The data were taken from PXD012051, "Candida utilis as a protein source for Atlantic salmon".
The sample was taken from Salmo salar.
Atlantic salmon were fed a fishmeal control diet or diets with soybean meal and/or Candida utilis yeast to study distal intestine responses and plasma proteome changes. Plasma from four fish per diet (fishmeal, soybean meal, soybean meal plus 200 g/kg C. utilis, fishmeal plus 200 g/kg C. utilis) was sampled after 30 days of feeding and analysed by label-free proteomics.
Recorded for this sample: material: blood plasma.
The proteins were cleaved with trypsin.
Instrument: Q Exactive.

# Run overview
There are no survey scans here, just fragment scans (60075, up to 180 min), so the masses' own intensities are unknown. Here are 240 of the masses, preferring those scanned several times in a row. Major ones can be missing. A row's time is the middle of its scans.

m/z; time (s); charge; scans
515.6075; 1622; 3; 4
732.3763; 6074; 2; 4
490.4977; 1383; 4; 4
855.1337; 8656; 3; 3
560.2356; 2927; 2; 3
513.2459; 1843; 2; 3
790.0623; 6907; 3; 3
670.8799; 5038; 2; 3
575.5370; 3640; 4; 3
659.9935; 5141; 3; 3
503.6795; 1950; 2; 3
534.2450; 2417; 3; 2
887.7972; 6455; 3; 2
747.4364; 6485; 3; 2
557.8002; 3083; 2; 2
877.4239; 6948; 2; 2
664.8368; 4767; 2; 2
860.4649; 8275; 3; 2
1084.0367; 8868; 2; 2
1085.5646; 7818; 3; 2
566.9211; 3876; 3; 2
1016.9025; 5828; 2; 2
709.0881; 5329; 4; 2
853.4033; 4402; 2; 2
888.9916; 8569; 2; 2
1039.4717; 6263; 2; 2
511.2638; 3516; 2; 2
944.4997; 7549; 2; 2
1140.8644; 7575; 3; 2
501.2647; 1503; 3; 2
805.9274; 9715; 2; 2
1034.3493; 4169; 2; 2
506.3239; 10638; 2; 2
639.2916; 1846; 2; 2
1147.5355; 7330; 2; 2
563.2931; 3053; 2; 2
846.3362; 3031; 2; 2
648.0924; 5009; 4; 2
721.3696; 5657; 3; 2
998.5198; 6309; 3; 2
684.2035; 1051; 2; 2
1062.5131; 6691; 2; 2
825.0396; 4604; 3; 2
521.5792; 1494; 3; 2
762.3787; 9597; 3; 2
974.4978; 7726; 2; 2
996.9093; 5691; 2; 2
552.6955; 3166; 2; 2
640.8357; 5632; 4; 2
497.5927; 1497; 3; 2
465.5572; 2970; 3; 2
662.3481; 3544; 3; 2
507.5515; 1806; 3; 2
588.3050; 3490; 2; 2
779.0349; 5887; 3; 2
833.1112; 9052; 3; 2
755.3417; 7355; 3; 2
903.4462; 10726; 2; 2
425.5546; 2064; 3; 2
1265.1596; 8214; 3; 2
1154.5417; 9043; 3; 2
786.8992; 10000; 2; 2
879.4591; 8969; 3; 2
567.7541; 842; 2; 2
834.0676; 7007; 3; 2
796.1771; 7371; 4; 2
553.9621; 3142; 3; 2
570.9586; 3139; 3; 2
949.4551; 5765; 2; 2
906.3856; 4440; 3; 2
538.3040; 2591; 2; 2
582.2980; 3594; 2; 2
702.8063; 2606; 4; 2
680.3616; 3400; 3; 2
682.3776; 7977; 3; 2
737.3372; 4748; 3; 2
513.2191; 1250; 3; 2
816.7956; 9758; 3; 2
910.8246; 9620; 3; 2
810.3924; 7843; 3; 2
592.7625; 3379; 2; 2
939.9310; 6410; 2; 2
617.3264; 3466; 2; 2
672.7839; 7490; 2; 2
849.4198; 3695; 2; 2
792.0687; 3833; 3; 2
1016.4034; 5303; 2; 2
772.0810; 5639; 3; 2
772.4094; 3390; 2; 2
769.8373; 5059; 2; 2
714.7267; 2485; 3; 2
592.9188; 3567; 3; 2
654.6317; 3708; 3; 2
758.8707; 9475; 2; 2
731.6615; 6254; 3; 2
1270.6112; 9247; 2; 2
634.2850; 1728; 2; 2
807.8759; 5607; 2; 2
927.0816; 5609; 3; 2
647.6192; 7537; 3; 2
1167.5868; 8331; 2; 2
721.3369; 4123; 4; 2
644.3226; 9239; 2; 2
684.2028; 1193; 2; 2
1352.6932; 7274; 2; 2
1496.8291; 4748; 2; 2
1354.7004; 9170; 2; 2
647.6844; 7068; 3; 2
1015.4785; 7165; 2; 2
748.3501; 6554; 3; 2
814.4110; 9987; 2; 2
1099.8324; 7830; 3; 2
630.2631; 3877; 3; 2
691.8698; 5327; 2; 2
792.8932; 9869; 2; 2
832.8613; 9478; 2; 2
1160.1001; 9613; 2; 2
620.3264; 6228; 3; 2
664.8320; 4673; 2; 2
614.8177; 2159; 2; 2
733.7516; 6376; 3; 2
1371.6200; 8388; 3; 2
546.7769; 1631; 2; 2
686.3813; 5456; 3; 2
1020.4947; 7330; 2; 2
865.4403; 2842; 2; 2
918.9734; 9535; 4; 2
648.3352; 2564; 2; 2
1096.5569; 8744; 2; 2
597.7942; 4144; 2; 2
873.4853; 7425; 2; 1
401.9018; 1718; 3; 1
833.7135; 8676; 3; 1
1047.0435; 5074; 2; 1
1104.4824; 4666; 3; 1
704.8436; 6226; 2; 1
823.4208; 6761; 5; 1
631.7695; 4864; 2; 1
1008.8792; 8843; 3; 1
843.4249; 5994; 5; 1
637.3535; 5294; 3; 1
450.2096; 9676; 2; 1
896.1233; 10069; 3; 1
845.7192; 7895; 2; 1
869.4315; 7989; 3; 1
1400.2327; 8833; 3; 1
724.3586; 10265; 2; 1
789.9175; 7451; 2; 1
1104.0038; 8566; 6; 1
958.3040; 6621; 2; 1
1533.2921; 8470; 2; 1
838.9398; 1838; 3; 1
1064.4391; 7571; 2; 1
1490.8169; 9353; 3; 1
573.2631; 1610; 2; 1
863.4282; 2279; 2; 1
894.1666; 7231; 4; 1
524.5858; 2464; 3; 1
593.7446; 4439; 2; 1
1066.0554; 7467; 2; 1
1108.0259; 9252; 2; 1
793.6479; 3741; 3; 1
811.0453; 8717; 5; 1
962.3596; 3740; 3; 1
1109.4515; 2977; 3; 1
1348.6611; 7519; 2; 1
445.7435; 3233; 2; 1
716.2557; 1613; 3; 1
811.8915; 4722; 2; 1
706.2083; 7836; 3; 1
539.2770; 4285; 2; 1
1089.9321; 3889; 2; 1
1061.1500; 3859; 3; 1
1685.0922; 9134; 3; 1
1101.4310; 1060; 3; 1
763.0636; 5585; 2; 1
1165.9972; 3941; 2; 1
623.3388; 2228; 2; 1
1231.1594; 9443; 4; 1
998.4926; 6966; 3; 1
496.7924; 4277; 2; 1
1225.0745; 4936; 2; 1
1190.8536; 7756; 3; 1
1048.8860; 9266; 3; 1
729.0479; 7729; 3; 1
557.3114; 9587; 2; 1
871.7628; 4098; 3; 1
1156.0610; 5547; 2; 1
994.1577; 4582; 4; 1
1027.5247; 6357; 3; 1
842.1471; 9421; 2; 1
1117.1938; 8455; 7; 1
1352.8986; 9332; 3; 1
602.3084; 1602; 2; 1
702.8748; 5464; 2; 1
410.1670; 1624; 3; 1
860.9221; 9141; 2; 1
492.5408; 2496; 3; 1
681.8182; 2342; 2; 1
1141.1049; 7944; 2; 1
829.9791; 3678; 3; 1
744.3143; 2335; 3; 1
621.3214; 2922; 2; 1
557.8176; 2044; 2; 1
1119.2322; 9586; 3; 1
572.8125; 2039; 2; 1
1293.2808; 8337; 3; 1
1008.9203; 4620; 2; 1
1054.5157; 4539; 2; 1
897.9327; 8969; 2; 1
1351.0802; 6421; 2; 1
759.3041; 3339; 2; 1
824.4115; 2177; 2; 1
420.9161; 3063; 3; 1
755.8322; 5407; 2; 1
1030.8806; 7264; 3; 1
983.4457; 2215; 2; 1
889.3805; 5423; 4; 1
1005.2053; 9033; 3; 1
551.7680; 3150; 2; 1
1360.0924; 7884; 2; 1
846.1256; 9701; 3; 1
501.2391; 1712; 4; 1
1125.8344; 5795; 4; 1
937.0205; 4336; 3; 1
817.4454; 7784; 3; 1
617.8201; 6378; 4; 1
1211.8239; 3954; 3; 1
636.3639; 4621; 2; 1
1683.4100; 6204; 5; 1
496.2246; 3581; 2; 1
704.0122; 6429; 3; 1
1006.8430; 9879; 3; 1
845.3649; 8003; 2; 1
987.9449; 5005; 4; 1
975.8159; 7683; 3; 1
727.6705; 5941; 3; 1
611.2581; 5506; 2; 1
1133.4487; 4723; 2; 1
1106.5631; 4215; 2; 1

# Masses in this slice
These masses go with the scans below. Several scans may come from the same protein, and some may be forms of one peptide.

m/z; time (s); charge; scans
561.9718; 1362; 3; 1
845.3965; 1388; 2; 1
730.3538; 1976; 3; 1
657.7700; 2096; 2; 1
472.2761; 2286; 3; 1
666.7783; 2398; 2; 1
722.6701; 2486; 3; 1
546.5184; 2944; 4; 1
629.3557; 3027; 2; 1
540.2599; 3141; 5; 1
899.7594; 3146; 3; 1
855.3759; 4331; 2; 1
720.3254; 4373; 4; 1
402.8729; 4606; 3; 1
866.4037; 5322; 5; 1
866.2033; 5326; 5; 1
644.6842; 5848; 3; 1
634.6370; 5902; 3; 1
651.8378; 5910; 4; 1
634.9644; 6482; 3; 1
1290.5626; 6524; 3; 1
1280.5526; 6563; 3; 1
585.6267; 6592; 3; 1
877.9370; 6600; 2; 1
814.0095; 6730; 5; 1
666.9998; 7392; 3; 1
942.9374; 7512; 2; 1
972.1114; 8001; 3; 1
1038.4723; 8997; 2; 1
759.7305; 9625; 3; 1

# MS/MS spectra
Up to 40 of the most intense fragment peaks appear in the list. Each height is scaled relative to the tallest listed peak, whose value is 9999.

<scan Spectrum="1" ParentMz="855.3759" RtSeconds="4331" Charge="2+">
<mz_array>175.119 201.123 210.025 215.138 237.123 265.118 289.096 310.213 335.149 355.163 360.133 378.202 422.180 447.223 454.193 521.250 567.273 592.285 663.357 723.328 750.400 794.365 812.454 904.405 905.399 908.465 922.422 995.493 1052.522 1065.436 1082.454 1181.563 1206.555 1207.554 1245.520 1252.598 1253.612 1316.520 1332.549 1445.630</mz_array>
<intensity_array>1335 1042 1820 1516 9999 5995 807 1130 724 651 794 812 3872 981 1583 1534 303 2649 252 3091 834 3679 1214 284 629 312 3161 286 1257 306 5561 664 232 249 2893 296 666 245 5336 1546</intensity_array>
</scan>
Ion assignments: y_1 175.119, y_2 335.149, y_3 422.180, y_4 521.250, y_5 592.285, y_6 723.328, y_7 794.365, y_8 922.422, y_9 1082.454, y_10 1245.520, y_11 1332.549, y_12 1445.630, b_2 265.118, b_3 378.202, y_8-18 904.405, y_8-17 905.399, y_9-17 1065.436, b_4-18 447.223, a_2 237.123, int(LS) 201.123, int(C[+57.0215]Q) 289.096, int(C[+57.0215]QA) 360.133
Proposed peptide: TYLSYC[+57.0215]QAMAVSC[+57.0215]R
Probability: 0.99
From: LOW QUALITY PROTEIN: complement factor I (cfi, A0ABM3EF61)

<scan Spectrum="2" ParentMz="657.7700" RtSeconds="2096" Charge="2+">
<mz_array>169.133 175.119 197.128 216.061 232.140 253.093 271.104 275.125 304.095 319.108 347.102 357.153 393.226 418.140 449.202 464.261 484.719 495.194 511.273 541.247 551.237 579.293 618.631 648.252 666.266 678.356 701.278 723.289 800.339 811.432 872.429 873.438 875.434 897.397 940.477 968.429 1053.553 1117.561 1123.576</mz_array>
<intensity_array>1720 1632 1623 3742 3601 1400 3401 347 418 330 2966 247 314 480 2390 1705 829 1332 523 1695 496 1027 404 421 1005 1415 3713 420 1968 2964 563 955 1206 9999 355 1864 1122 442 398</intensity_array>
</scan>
Ion assignments: y_1 175.119, y_2 232.140, y_5 541.247, y_6 701.278, y_7 800.339, y_8 897.397, y_8(2+) 449.202, y_9 968.429, y_9(2+) 484.719, b_2 216.061, b_3 347.102, b_4 418.140, a_3 319.108, int(PV-28) 169.133, int(PV) 197.128, int(HD) 253.093, int(PVC[+57.0215]GH) 551.237, int(PVC[+57.0215]GHD) 666.266
Proposed peptide: [+43.0058]-DGMAPVC[+57.0215]GHDGR
Probability: 0.85
Other contenders: another sequence or form (0.15)
From: LOW QUALITY PROTEIN: complement factor I (cfi, A0ABM3EF61)

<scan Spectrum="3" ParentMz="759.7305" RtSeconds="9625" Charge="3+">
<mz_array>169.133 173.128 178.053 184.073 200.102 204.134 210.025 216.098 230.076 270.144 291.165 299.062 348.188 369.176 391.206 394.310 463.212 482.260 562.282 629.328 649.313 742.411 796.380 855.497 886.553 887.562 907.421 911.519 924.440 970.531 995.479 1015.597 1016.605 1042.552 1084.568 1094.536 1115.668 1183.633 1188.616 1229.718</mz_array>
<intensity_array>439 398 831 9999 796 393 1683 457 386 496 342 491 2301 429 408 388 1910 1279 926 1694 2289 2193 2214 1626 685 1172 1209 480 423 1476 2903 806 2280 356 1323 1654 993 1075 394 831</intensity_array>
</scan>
Ion assignments: y_2 204.134, y_3 291.165, y_4 348.188, y_5 463.212, y_6 562.282, y_7 649.313, y_8 796.380, y_9 924.440, y_10 995.479, y_11 1094.536, b_4 369.176, b_5 482.260, b_6 629.328, b_7 742.411, b_8 855.497, b_9 970.531, b_10 1084.568, b_11 1183.633, y_9-17 907.421, int(AQ) 200.102, int(DN) 230.076
Proposed peptide: DPVGLFLLDNVVAQFSVDGSGK
Probability: 0.99
From: Plasma retinol-binding protein II (LOC106578982, A0A1S3NEB8)

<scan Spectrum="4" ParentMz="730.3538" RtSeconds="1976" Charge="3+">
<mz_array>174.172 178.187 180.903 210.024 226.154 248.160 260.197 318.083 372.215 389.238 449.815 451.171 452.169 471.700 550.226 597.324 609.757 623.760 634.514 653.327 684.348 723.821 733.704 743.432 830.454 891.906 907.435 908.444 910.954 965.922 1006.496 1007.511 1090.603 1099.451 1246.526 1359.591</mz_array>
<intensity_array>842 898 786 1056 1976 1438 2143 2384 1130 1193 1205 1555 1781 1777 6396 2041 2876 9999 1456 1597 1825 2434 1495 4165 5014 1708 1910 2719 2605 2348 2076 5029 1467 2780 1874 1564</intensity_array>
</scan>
Ion assignments: y_2 260.197, y_3 389.238, y_6 743.432, y_6(2+) 372.215, y_7 830.454, y_9 1090.603, y_15(2+) 910.954, y_16(3+) 653.327, b_10 1099.451, b_10(2+) 550.226, b_11 1246.526, b_11(2+) 623.760, b_12 1359.591, b_13(2+) 723.821, b_16-18(2+) 891.906, int(PK) 226.154, int(PKEEI) 597.324
Proposed peptide: SGSHDSRDQEFISPKEEIK
Probability: 0.90
From: LOW QUALITY PROTEIN: complement factor I (cfi, A0ABM3EF61)

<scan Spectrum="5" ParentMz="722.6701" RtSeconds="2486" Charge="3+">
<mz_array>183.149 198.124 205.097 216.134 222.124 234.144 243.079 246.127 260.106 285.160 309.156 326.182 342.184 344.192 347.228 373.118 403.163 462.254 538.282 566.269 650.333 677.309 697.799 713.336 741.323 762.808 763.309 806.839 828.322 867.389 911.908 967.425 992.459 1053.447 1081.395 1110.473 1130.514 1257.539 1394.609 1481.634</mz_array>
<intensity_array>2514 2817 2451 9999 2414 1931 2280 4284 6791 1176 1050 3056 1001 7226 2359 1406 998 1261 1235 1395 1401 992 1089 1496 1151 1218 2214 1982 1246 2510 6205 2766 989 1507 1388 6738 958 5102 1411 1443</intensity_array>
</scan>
Ion assignments: y_3 347.228, y_4 462.254, y_6 650.333, y_8 867.389, y_10 1053.447, y_11 1110.473, y_12 1257.539, y_13 1394.609, y_13(2+) 697.799, y_14 1481.634, y_14(2+) 741.323, y_15(2+) 806.839, y_17(2+) 911.908, b_2 216.134, b_3 344.192, y_18-17(2+) 967.425, b_2-18 198.124, b_3-18 326.182, int(FG) 205.097, int(PIM) 342.184
Proposed peptide: SKQPIMSHFGGEGC[+57.0215]STDSIK
Probability: 0.99
From: LOW QUALITY PROTEIN: complement factor I (cfi, A0ABM3EF61)

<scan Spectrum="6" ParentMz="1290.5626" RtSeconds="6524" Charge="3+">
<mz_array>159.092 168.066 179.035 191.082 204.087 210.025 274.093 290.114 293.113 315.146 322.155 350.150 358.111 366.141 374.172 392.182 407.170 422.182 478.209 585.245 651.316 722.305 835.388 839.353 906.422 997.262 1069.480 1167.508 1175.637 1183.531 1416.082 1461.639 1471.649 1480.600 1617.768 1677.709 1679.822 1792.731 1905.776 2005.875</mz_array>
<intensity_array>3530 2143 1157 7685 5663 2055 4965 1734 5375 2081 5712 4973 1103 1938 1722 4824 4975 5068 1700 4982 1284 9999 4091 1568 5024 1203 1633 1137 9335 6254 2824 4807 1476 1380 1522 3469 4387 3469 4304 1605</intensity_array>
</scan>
Ion assignments: y_3 422.182, y_4 585.245, y_5 722.305, y_6 835.388, y_7 906.422, y_8 1069.480, y_9 1183.531, y_13 1677.709, y_13(2+) 839.353, y_14 1792.731, b_2 350.150, b_3 407.170, b_4 478.209, a_2 322.155, int(WGA) 315.146, immonium W 159.092
Proposed peptide: YWGAASYLQTGNDDHWVIDTDYDNYAIHYSC[+57.0215]R
Probability: 0.90
From: a variant or close relative of Plasma retinol-binding protein II (LOC106578982, A0A1S3NEB8)

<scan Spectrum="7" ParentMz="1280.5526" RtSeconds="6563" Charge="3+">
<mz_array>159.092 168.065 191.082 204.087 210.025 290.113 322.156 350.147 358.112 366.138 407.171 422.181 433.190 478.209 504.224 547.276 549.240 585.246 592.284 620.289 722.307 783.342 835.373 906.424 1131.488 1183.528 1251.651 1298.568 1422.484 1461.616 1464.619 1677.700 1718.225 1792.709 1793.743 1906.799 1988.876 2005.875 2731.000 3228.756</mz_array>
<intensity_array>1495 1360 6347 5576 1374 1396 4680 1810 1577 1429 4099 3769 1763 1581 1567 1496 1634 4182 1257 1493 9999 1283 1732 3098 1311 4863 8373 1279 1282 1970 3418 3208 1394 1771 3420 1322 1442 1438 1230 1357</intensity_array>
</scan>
Ion assignments: y_3 422.181, y_4 585.246, y_5 722.307, y_6 835.373, y_7 906.424, y_9 1183.528, y_10 1298.568, y_11 1461.616, y_13 1677.700, y_14 1792.709, b_2 350.147, b_3 407.171, b_4 478.209, b_5 549.240, b_6 620.289, b_7 783.342, a_2 322.156, a_6 592.284, immonium W 159.092
Proposed peptide: YWGAAAYLQSGNDDHWVIDTDYDNYAIHYSC[+57.0215]R
Probability: 0.99
From: Plasma retinol-binding protein II (LOC106578982, A0A1S3NEB8)

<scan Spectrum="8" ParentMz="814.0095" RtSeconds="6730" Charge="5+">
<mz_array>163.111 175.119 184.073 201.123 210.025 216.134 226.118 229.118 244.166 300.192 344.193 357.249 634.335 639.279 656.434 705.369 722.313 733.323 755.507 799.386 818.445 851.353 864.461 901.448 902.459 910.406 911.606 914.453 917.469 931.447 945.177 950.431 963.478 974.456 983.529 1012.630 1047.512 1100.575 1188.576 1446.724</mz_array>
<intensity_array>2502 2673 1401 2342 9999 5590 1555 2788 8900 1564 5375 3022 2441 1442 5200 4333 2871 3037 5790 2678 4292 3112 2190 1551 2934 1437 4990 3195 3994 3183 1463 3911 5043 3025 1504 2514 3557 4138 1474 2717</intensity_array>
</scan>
Ion assignments: y_2 244.166, y_3 357.249, y_6 656.434, y_7 755.507, y_9 911.606, y_10 1012.630, b_2 216.134, b_3 344.193, b_17(2+) 910.406, int(VSI) 300.192
Proposed peptide: SKQPIMSHFGGEGC[+57.0215]STDSIKVQTSIDEMTGVVSIVLPK picked at isotope +3
Probability: 0.55
Other contenders: SKQPIMSHFGGEGC[+57.0215]STDSIKVQ[+0.9840]TSIDEMTGVVSIVLPK picked at isotope +2 (0.05); another sequence or form (0.40)
The 1 Da shift has two readings: isotope or deamidation.
From: LOW QUALITY PROTEIN: complement factor I (cfi, A0ABM3EF61), if the peptide is right

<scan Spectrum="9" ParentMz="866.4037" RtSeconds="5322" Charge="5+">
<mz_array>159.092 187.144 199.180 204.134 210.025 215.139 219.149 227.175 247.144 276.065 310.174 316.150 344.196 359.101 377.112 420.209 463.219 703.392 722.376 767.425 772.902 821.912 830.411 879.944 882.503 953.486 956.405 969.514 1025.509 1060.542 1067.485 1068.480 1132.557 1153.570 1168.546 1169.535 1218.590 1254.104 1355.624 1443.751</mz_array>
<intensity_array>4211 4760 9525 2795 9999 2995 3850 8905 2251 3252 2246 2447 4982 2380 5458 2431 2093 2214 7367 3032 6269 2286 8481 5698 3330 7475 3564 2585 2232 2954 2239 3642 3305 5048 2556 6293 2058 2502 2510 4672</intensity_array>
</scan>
Ion assignments: y_2 310.174, y_7 767.425, y_9 1025.509, y_11 1153.570, b_2 227.175, a_2 199.180, immonium W 159.092
Proposed peptide: LLVC[+57.0215]GDGGGREYNWNMAAANVAC[+57.0215]HDKNSLGAEEASSVLYK picked at isotope +1
Probability: 0.20
Other contenders: LLVC[+57.0215]GDGGGREYNWN[+0.9840]MAAANVAC[+57.0215]HDKNSLGAEEASSVLYK (0.10); LLVC[+57.0215]GDGGGREYNWNMAAAN[+0.9840]VAC[+57.0215]HDKNSLGAEEASSVLYK (0.10); LLVC[+57.0215]GDGGGREYNWNMAAANVAC[+57.0215]HDKN[+0.9840]SLGAEEASSVLYK (0.10); another sequence or form (0.50)
From: LOW QUALITY PROTEIN: complement factor I (cfi, A0ABM3EF61), if the peptide is right

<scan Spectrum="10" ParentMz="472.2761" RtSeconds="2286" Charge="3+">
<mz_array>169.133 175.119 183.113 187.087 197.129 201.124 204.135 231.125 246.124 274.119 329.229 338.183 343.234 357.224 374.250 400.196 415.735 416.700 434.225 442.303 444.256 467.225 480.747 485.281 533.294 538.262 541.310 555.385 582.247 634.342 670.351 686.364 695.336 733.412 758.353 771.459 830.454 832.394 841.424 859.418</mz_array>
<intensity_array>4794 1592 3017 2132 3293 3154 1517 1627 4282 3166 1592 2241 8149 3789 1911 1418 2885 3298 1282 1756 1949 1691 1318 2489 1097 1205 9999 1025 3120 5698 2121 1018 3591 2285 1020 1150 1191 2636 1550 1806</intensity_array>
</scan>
Ion assignments: y_3 343.234, y_4 442.303, y_5 555.385, y_7 771.459, b_3 357.224, b_4 485.281, b_8 859.418, b_12(2+) 634.342, b_8-18 841.424, a_3 329.229
Proposed peptide: RTVQGTTDIVPVK picked at isotope +1
Probability: 0.99
From: LOW QUALITY PROTEIN: complement factor I (cfi, A0ABM3EF61)

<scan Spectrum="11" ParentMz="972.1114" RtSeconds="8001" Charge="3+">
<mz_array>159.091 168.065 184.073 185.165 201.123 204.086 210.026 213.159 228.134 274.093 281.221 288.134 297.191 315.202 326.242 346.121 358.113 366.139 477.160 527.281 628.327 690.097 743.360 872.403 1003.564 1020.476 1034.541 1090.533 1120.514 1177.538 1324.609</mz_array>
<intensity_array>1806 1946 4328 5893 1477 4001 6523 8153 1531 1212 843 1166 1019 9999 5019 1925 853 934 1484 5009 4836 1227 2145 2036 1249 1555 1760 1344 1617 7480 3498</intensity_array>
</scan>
Ion assignments: y_3 315.202, y_5 527.281, y_6 628.327, y_7 743.360, y_8 872.403, y_10 1120.514, y_11 1177.538, y_12 1324.609, b_2 213.159, b_3 326.242, y_2-17 201.123, y_3-18 297.191, a_2 185.165, int(LN) 228.134, int(MC[+57.0215]AN) 477.160, immonium W 159.091
Proposed peptide: VIILNNWEMC[+57.0215]ANMFGTFEDTPDPAK picked at isotope +1
Probability: 0.45
Other contenders: VIILNNWEMC[+57.0215]AN[+0.9840]MFGTFEDTPDPAK (0.15); VIILN[+0.9840]NWEMC[+57.0215]ANMFGTFEDTPDPAK (0.15); VIILNN[+0.9840]WEMC[+57.0215]ANMFGTFEDTPDPAK (0.15)
The 1 Da shift has two readings: isotope or deamidation.
From: Plasma retinol-binding protein II (LOC106578982, A0A1S3NEB8)

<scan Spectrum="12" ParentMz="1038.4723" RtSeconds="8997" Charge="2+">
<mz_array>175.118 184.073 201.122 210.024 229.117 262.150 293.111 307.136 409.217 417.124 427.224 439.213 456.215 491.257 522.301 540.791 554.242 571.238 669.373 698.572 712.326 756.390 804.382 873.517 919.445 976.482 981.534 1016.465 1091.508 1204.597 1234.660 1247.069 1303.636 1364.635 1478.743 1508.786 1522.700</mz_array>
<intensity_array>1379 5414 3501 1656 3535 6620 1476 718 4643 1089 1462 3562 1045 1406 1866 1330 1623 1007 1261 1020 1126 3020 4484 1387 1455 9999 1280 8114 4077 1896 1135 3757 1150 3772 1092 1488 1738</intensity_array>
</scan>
Ion assignments: y_1 175.118, y_2 262.150, y_3 409.217, y_4 522.301, y_5 669.373, y_6 756.390, y_8 976.482, y_9 1091.508, y_10 1204.597, y_11 1364.635, y_13 1522.700, b_2 229.117, b_5 554.242, b_4-18 439.213, a_2 201.122
Proposed peptide: EVDLD[-18.0106]GTC[+57.0215]LDGYSFIFSR
Probability: 0.70
Other contenders: EVD[-18.0106]LDGTC[+57.0215]LDGYSFIFSR (0.15); another sequence or form (0.15)
The peaks do not settle the modification site.
From: Plasma retinol-binding protein II (LOC106578982, A0A1S3NEB8)

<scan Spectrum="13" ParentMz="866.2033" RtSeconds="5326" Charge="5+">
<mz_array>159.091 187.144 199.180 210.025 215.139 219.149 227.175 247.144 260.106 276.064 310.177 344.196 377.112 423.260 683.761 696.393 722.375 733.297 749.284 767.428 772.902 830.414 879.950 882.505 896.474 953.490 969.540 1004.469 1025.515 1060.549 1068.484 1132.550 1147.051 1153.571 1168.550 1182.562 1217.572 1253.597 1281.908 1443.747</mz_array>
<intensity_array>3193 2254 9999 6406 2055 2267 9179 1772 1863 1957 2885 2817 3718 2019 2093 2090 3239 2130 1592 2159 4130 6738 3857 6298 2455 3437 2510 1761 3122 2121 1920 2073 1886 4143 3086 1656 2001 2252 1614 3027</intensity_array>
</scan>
Ion assignments: y_2 310.177, y_3 423.260, y_6 696.393, y_7 767.428, y_8 896.474, y_9 1025.515, y_11 1153.571, y_18(2+) 1004.469, y_23(2+) 1217.572, b_2 227.175, a_2 199.180, immonium W 159.091
Proposed peptide: LLVC[+57.0215]GDGGGREYNWNMAAANVAC[+57.0215]HDKNSLGAEEASSVLYK
Probability: 0.90
From: LOW QUALITY PROTEIN: complement factor I (cfi, A0ABM3EF61)

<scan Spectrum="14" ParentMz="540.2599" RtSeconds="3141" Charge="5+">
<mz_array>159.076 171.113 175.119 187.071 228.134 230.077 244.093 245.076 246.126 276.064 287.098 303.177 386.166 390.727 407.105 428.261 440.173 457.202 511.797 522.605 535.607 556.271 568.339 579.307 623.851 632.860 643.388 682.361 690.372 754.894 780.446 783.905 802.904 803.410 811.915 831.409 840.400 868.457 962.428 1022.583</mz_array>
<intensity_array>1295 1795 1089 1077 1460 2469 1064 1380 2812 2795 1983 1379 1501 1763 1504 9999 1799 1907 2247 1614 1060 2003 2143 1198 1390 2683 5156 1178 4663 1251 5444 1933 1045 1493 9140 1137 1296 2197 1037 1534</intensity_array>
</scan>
Ion assignments: y_1 175.119, y_4 428.261, y_6 643.388, y_7 780.446, y_7(2+) 390.727, y_9 1022.583, y_9(2+) 511.797, y_10(2+) 568.339, y_11(2+) 632.860, y_12(2+) 690.372, y_13(2+) 754.894, y_14(3+) 522.605, y_15(2+) 811.915, y_16(2+) 868.457, y_16(3+) 579.307, b_2 171.113, b_5 457.202, b_6 556.271, y_11-18(2+) 623.851, y_15-18(2+) 802.904, b_5-17 440.173, int(GE-28) 159.076, int(GE) 187.071, int(IN) 228.134, int(ND) 230.077, int(GGE) 244.093, int(ED) 245.076, int(DC[+57.0215]) 276.064, int(NDG) 287.098, int(VNDG) 386.166, int(MDC[+57.0215]) 407.105, y_15-18(2+)+i 803.410
Proposed peptide: AVNDGVMDC[+57.0215]LGGEDEINKHSKPVGR
Probability: 0.99
From: LOW QUALITY PROTEIN: complement factor I (cfi, A0ABM3EF61)

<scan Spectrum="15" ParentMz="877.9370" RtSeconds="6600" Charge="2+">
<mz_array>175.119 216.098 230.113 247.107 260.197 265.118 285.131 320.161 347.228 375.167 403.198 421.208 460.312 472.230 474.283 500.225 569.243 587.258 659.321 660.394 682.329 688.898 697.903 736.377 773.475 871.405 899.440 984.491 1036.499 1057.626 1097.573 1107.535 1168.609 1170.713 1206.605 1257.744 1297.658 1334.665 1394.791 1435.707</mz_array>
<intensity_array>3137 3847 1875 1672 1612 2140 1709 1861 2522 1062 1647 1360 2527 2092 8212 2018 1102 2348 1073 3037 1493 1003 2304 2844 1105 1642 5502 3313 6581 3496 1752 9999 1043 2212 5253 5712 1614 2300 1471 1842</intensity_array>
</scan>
Ion assignments: y_1 175.119, y_3 474.283, y_5 736.377, y_6 899.440, y_7 1036.499, y_8 1107.535, y_9 1206.605, y_10 1334.665, y_11 1435.707, b_3 320.161, b_4 421.208, y_10-17(2+) 659.321, b_4-18 403.198, int(TQ) 230.113, int(YT-18) 247.107, int(YT) 265.118
Proposed peptide: GVYTQVAHYFDWIR
Probability: 0.99
From: LOW QUALITY PROTEIN: complement factor I (cfi, A0ABM3EF61)

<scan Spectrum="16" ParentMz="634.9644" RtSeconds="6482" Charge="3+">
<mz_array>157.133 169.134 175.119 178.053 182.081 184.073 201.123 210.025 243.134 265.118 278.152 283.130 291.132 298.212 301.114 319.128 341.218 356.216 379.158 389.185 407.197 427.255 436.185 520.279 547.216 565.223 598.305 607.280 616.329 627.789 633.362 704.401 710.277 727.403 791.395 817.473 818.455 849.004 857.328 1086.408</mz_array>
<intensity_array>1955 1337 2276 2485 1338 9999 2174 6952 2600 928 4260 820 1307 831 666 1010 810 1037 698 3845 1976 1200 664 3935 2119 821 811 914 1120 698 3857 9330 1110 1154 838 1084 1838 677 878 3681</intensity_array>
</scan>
Ion assignments: y_2 278.152, y_3 407.197, y_4 520.279, y_5 633.362, y_6 704.401, b_5 565.223, b_7 857.328, b_9 1086.408, y_3-18 389.185, b_5-18 547.216, b_6-18 710.277, int(IE) 243.134, int(TY) 265.118, int(IAL) 298.212, int(N[+0.9840]AN) 301.114, int(LIE) 356.216, int(NTY) 379.158, int(ALIE) 427.255
Proposed peptide: YN[+0.9840]ANTYENDIALIEMK
Probability: 0.75
Other contenders: YNAN[+0.9840]TYENDIALIEMK (0.20)
The peaks do not settle the modification site.
From: LOW QUALITY PROTEIN: complement factor I (cfi, A0ABM3EF61)

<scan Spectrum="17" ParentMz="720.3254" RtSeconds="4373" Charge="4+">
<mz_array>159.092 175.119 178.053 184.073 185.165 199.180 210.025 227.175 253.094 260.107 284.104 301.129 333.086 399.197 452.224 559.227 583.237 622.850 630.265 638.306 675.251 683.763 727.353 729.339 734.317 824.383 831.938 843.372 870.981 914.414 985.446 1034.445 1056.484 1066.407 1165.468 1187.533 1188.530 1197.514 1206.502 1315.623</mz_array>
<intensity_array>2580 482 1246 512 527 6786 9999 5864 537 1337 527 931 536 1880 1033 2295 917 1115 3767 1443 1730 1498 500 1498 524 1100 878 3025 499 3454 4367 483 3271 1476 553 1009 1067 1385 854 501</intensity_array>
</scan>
Ion assignments: y_3 399.197, y_4 559.227, y_5 630.265, y_6 729.339, y_7 843.372, y_8 914.414, y_9 985.446, y_10 1056.484, y_11 1187.533, b_2 227.175, a_2 199.180, int(HD) 253.094, int(VC[+57.0215]) 260.107, int(NW) 301.129, int(C[+57.0215]GD) 333.086, immonium W 159.092, y_11+i 1188.530
Proposed peptide: LLVC[+57.0215]GDGGGREYNWNMAAANVAC[+57.0215]HDK
Probability: 0.90
From: LOW QUALITY PROTEIN: complement factor I (cfi, A0ABM3EF61)

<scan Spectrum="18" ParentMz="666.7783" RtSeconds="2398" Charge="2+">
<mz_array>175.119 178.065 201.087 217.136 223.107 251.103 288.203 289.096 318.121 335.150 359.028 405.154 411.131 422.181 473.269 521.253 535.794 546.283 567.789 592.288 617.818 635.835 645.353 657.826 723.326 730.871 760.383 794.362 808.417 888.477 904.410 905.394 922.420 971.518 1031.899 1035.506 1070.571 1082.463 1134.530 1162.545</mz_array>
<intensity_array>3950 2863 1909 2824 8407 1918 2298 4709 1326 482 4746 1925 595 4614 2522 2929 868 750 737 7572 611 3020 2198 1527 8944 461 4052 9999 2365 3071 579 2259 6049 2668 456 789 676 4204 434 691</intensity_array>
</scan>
Compared with scan 1, this peptide measures about 377.20 Da lighter. The peaks in common include that scan's y_2, y_3, y_4, y_5, y_6, y_7, y_8 and y_9.
Ion assignments: y_1 175.119, y_2 335.150, y_3 422.181, y_4 521.253, y_5 592.288, y_6 723.326, y_7 794.362, y_8 922.420, y_9 1082.463, b_2 251.103, b_3 411.131, y_2-17 318.121, y_3-17 405.154, y_8-18 904.410, y_8-17 905.394, a_2 223.107, int(C[+57.0215]Q) 289.096
Proposed peptide: SYC[+57.0215]QAMAVSC[+57.0215]R
Probability: 0.99
From: LOW QUALITY PROTEIN: complement factor I (cfi, A0ABM3EF61)

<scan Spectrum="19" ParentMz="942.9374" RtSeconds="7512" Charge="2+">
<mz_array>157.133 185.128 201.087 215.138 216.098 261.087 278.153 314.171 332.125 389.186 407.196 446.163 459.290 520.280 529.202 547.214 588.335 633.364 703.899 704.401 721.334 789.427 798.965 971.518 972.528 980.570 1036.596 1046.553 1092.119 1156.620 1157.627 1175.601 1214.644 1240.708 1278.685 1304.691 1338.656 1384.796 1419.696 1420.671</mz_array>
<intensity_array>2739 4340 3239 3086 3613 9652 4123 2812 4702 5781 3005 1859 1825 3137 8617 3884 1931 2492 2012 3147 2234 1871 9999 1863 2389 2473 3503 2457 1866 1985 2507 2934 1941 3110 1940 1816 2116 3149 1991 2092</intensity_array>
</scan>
Ion assignments: y_2 278.153, y_3 407.196, y_4 520.280, y_5 633.364, y_6 704.401, y_9 1046.553, y_10 1175.601, y_11 1338.656, b_2 261.087, b_3 332.125, b_4 446.163, b_5 547.214, y_3-18 389.186, b_5-18 529.202, int(IA-28) 157.133, int(IA) 185.128, int(NT) 216.098
Proposed peptide: YN[-17.0265]ANTYENDIALIEMK
Probability: 0.75
Other contenders: another sequence or form (0.25)
From: LOW QUALITY PROTEIN: complement factor I (cfi, A0ABM3EF61), if the peptide is right

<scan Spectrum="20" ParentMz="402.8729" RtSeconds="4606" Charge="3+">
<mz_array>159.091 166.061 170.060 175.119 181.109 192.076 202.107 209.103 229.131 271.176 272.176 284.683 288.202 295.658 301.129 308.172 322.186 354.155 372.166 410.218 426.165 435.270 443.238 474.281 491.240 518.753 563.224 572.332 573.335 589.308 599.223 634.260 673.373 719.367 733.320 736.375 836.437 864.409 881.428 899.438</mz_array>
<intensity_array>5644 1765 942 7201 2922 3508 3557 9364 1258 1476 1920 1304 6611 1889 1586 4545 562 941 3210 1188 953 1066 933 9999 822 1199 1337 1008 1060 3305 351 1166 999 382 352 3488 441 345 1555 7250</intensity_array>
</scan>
Against scan 15, this peptide measures about 548.26 Da lighter. The peaks in common include scan 15's y_1, y_3, y_5 and y_6.
Ion assignments: y_1 175.119, y_2 288.202, y_3 474.281, y_4 589.308, y_5 736.375, y_6 899.438, y_7(2+) 518.753, b_3 308.172, y_2-17 271.176, y_3-17(2+) 229.131, y_6-18 881.428, int(AH-28) 181.109, int(AH) 209.103, int(HY) 301.129, int(AHY) 372.166, int(YFD) 426.165, int(HYFD) 563.224, immonium W 159.091
Proposed peptide: VAHYFDWIR
Probability: 0.99
From: LOW QUALITY PROTEIN: complement factor I (cfi, A0ABM3EF61)

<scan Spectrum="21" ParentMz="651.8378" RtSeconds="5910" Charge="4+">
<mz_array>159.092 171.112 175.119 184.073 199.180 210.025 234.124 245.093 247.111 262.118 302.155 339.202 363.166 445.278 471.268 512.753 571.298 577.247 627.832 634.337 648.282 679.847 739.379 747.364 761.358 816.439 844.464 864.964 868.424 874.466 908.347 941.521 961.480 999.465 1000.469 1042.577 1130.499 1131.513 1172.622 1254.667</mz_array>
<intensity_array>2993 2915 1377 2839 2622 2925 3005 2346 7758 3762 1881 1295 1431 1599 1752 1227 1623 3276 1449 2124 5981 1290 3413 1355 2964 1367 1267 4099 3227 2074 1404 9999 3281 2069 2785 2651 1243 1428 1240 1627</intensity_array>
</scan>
Ion assignments: y_1 175.119, y_4 577.247, y_5 648.282, y_6 761.358, y_7 874.466, y_8 961.480, b_11 1172.622, b_12(2+) 679.847, immonium W 159.092
Proposed peptide: KKDGESSDVLLWANVSLIANC[+57.0215]QR picked at isotope +1
Probability: 0.90
From: LOW QUALITY PROTEIN: complement factor I (cfi, A0ABM3EF61)

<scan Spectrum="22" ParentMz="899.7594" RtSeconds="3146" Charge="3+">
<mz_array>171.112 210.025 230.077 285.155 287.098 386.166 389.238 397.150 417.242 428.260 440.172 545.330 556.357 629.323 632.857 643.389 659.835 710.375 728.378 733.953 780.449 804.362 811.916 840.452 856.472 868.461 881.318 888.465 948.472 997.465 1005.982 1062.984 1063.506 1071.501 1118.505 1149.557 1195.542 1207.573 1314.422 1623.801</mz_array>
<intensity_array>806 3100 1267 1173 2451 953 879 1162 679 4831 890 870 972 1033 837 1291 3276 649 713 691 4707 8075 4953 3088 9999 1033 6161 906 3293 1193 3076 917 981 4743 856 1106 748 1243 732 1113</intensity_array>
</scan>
Same neutral mass as scan 14, in a different charge state and at about the same time. Shared peaks include that scan's b_2, y_4, y_6, y_7, y_11(2+), y_15(2+) and y_16(2+).
Ion assignments: y_4 428.260, y_5 556.357, y_6 643.389, y_7 780.449, y_11(2+) 632.857, y_15(2+) 811.916, y_16(2+) 868.461, y_17(2+) 948.472, y_18(2+) 1005.982, y_19(2+) 1071.501, y_21(2+) 1149.557, b_2 171.112, b_3 285.155, y_18-17(2+) 997.465, y_19-17(2+) 1062.984, b_5-17 440.172, int(ND) 230.077, int(NDG) 287.098, int(VNDG) 386.166
Proposed peptide: AVNDGVMDC[+57.0215]LGGEDEINKHSKPVGR
Probability: 0.99
From: LOW QUALITY PROTEIN: complement factor I (cfi, A0ABM3EF61)

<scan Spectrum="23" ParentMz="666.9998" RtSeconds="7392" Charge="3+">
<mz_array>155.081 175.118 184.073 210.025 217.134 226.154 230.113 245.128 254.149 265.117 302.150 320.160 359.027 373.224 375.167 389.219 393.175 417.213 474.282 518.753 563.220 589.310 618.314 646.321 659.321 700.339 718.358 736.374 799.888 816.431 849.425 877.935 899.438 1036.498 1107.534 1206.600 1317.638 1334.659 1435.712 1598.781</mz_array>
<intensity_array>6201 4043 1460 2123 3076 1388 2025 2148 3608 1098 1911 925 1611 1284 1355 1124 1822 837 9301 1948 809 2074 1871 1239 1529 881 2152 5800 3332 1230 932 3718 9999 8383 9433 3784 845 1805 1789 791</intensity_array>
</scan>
Compared with scan 15, this peptide measures about 244.12 Da heavier. Recurring here: that scan's y_3, y_5, y_6, y_7, y_8, y_9, y_10 and y_11.
Ion assignments: y_1 175.118, y_3 474.282, y_4 589.310, y_5 736.374, y_6 899.438, y_7 1036.498, y_7(2+) 518.753, y_8 1107.534, y_9 1206.600, y_10 1334.659, y_11 1435.712, y_11(2+) 718.358, y_12 1598.781, y_12(2+) 799.888, y_13(2+) 849.425, y_14(2+) 877.935, b_2 245.128, b_3 302.150, y_10-17 1317.638, y_10-17(2+) 659.321, a_2 217.134, int(PG) 155.081, int(TQ) 230.113, int(PGV) 254.149, int(YT) 265.117, int(GVY) 320.160, int(YTQ-18) 375.167, int(YTQ) 393.175, int(PGVY) 417.213, int(HYFD) 563.220, int(PGVYTQ) 646.321
Proposed peptide: FPGVYTQVAHYFDWIR
Probability: 0.99
From: LOW QUALITY PROTEIN: complement factor I (cfi, A0ABM3EF61)

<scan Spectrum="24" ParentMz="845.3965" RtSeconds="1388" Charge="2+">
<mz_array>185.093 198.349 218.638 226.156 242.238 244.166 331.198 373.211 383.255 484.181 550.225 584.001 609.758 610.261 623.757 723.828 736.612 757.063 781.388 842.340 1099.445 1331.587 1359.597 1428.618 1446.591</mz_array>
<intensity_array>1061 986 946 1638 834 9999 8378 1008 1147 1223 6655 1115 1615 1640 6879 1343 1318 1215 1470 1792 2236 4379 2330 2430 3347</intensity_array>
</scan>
Compared with scan 4, this peptide measures about 499.26 Da lighter. Shared peaks include that scan's b_10, b_10(2+), b_11(2+) and b_12. Shifted by that mass: scan 4's y_6 to 244.166 (y_2 here), y_7 to 331.198 (y_3 here).
Ion assignments: y_2 244.166, y_3 331.198, b_5 484.181, b_8 842.340, b_10 1099.445, b_10(2+) 550.225, b_11(2+) 623.757, b_12 1359.597, y_2-18 226.156, b_13-18 1428.618, int(SP) 185.093
Proposed peptide: SGSHDSRDQEFISPK
Probability: 0.90
From: LOW QUALITY PROTEIN: complement factor I (cfi, A0ABM3EF61)

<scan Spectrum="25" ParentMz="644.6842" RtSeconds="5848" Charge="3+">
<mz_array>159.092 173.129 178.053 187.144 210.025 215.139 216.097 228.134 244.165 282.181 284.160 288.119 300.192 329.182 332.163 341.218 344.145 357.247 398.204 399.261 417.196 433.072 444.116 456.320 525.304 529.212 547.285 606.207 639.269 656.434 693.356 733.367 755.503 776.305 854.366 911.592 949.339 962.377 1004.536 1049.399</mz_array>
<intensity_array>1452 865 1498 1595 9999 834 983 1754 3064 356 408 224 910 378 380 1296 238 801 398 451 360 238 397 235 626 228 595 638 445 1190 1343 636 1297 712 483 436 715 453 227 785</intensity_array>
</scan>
Ion assignments: y_2 244.165, y_3 357.247, y_4 456.320, y_6 656.434, y_7 755.503, y_9 911.592, b_2 228.134, b_3 329.182, b_4-18 398.204, int(VSI-18) 282.181, int(VSI) 300.192, int(VVSI) 399.261, int(TSID) 417.196
Proposed peptide: VQTSIDEM[+15.9949]TGVVSIVLPK
Probability: 0.90
From: LOW QUALITY PROTEIN: complement factor I (cfi, A0ABM3EF61)

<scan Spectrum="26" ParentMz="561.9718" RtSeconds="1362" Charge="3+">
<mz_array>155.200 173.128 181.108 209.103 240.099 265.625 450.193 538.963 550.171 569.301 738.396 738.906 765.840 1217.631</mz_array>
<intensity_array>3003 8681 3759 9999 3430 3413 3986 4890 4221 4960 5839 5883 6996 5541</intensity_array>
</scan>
Ion assignments: y_6 738.396, b_2 209.103, b_4-18 450.193, a_2 181.108
Proposed peptide: AHC[+57.0215]VRPKPEVYSIK
Probability: 0.60
Other contenders: another sequence or form (0.40)
From: LOW QUALITY PROTEIN: complement factor I (cfi, A0ABM3EF61), if the peptide is right

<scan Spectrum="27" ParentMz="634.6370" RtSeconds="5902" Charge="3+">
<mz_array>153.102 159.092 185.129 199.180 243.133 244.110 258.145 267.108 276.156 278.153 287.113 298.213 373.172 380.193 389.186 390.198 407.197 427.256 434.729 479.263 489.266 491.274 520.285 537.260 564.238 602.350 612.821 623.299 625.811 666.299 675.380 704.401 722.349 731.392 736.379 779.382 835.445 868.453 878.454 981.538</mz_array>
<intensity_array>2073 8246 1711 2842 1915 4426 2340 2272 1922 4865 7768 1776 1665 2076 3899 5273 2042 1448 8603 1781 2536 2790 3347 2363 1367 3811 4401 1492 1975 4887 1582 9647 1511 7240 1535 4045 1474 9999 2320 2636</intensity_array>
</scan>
Ion assignments: y_2 278.153, y_3 407.197, y_4 520.285, y_6 704.401, b_5 564.238, y_3-18 389.186
Proposed peptide: YNANTYENDIALIEMK
Probability: 0.90
From: LOW QUALITY PROTEIN: complement factor I (cfi, A0ABM3EF61)

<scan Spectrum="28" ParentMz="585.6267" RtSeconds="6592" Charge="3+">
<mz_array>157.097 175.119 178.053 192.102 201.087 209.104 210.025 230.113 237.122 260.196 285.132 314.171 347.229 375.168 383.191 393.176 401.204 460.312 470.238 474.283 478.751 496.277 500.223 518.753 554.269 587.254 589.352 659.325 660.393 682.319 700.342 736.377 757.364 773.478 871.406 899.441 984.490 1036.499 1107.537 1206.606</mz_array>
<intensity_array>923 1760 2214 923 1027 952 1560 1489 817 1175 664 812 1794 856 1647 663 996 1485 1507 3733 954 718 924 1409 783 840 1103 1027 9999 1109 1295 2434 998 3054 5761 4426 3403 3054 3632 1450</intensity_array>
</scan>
The same neutral mass as scan 15, at another charge and at about the same time. The peaks in common include that scan's y_1, y_3, y_5, y_6, y_7, y_8 and y_9.
Ion assignments: y_1 175.119, y_3 474.283, y_5 736.377, y_6 899.441, y_7 1036.499, y_7(2+) 518.753, y_8 1107.537, y_8(2+) 554.269, y_9 1206.606, b_2 157.097, y_10-17(2+) 659.325, int(YTQ-18) 375.168, int(YTQ) 393.176
Proposed peptide: GVYTQVAHYFDWIR
Probability: 0.99
From: LOW QUALITY PROTEIN: complement factor I (cfi, A0ABM3EF61)

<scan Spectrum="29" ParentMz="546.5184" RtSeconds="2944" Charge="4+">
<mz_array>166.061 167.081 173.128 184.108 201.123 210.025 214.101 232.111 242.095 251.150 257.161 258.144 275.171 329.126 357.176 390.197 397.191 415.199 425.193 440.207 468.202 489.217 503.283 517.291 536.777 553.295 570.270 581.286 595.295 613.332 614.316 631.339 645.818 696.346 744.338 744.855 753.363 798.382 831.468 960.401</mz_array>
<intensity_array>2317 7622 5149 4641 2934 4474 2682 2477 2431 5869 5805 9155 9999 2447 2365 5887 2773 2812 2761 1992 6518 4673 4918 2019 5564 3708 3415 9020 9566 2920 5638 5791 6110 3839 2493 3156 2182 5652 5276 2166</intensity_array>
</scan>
Ion assignments: y_8(2+) 489.217, y_10(2+) 595.295, y_11(2+) 645.818, y_12(2+) 696.346, y_13(2+) 753.363, b_2 251.150, b_4 468.202, b_5 581.286, y_8-17 960.401, y_13-17(2+) 744.855, a_4 440.207, a_5 553.295
Proposed peptide: IHC[+57.0215]GIPNTTVLEESDRGER
Probability: 0.99
From: LOW QUALITY PROTEIN: complement factor I (cfi, A0ABM3EF61)

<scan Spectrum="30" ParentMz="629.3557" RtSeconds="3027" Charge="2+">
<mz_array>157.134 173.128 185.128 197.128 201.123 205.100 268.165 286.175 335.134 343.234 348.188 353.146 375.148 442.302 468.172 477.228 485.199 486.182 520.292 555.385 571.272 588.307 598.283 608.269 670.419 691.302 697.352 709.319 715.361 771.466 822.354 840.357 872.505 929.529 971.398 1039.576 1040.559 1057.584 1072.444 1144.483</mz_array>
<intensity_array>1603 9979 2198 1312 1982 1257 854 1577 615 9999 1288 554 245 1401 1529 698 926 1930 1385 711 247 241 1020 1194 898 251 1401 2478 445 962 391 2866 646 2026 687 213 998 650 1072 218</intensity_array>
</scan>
Ion assignments: y_3 343.234, y_4 442.302, y_5 555.385, y_6 670.419, y_7 771.466, y_8 872.505, y_9 929.529, y_10 1057.584, b_2 201.123, b_6 588.307, y_10-18 1039.576, y_10-17 1040.559, y_10-18(2+) 520.292, b_6-17 571.272, a_2 173.128, int(VP) 197.128, int(GTTD) 375.148
Proposed peptide: TVQGTTDIVPVK
Probability: 0.99
From: LOW QUALITY PROTEIN: complement factor I (cfi, A0ABM3EF61)
Further peaks fit a co-eluting peptide: IATMMTMENSK, 2+, precursor 628.79. Ions: b_2 185.128, b_3 286.175, y_3 348.188, y_4 477.228, y_5 608.269, y_6 709.319, y_7 840.357, y_8 971.398, y_9 1072.444

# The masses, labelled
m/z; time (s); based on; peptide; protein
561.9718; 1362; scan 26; AHC[+57.0215]VRPKPEVYSIK (uncertain); cfi, if the peptide is right
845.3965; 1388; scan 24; SGSHDSRDQEFISPK; cfi
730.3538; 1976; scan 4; SGSHDSRDQEFISPKEEIK; cfi
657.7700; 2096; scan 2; [+43.0058]-DGMAPVC[+57.0215]GHDGR; cfi
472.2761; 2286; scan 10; RTVQGTTDIVPVK picked at isotope +1; cfi
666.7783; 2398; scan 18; SYC[+57.0215]QAMAVSC[+57.0215]R; cfi
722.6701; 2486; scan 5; SKQPIMSHFGGEGC[+57.0215]STDSIK; cfi
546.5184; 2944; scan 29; IHC[+57.0215]GIPNTTVLEESDRGER; cfi
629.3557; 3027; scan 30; TVQGTTDIVPVK; cfi
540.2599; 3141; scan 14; AVNDGVMDC[+57.0215]LGGEDEINKHSKPVGR; cfi
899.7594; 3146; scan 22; AVNDGVMDC[+57.0215]LGGEDEINKHSKPVGR; cfi
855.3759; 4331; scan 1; TYLSYC[+57.0215]QAMAVSC[+57.0215]R; cfi
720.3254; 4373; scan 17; LLVC[+57.0215]GDGGGREYNWNMAAANVAC[+57.0215]HDK; cfi
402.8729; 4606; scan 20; VAHYFDWIR; cfi
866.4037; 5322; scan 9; LLVC[+57.0215]GDGGGREYNWNMAAANVAC[+57.0215]HDKNSLGAEEASSVLYK picked at isotope +1 (only a guess); cfi, if the peptide is right
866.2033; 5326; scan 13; LLVC[+57.0215]GDGGGREYNWNMAAANVAC[+57.0215]HDKNSLGAEEASSVLYK; cfi
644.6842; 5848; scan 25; VQTSIDEM[+15.9949]TGVVSIVLPK; cfi
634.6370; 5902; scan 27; YNANTYENDIALIEMK; cfi
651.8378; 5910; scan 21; KKDGESSDVLLWANVSLIANC[+57.0215]QR picked at isotope +1; cfi
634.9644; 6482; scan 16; YN[+0.9840]ANTYENDIALIEMK (site uncertain); cfi
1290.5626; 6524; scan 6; YWGAASYLQTGNDDHWVIDTDYDNYAIHYSC[+57.0215]R; a variant or close relative of Plasma retinol-binding protein II (A0A1S3NEB8)
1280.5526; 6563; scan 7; YWGAAAYLQSGNDDHWVIDTDYDNYAIHYSC[+57.0215]R; Plasma retinol-binding protein II (A0A1S3NEB8)
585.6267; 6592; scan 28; GVYTQVAHYFDWIR; cfi
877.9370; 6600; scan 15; GVYTQVAHYFDWIR; cfi
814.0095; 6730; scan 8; SKQPIMSHFGGEGC[+57.0215]STDSIKVQTSIDEMTGVVSIVLPK picked at isotope +3 (uncertain); cfi, if the peptide is right
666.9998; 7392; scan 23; FPGVYTQVAHYFDWIR; cfi
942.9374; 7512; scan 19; YN[-17.0265]ANTYENDIALIEMK (uncertain); cfi, if the peptide is right
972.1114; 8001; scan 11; VIILNNWEMC[+57.0215]ANMFGTFEDTPDPAK picked at isotope +1 (uncertain); Plasma retinol-binding protein II (A0A1S3NEB8)
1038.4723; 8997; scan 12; EVDLD[-18.0106]GTC[+57.0215]LDGYSFIFSR (site uncertain); Plasma retinol-binding protein II (A0A1S3NEB8)
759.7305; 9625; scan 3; DPVGLFLLDNVVAQFSVDGSGK; Plasma retinol-binding protein II (A0A1S3NEB8)

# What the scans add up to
- Scans 1, 2, 4, 5, 10, 13, 14, 15, 16, 17, 18, 20, 21, 22, 23, 24, 25, 27, 28, 29 and 30: 18 peptides of LOW QUALITY PROTEIN: complement factor I (cfi, A0ABM3EF61). These scans cover residues 147-210, 221-260, 366-409, 419-437, 504-516, 524-539, 580-602 and 659-674 of its 687 residues. Scans 8, 9, 19 and 26 may belong here too.
- Scans 3, 6, 7, 11 and 12: 5 peptides of Plasma retinol-binding protein II (LOC106578982, A0A1S3NEB8) or of its close relatives.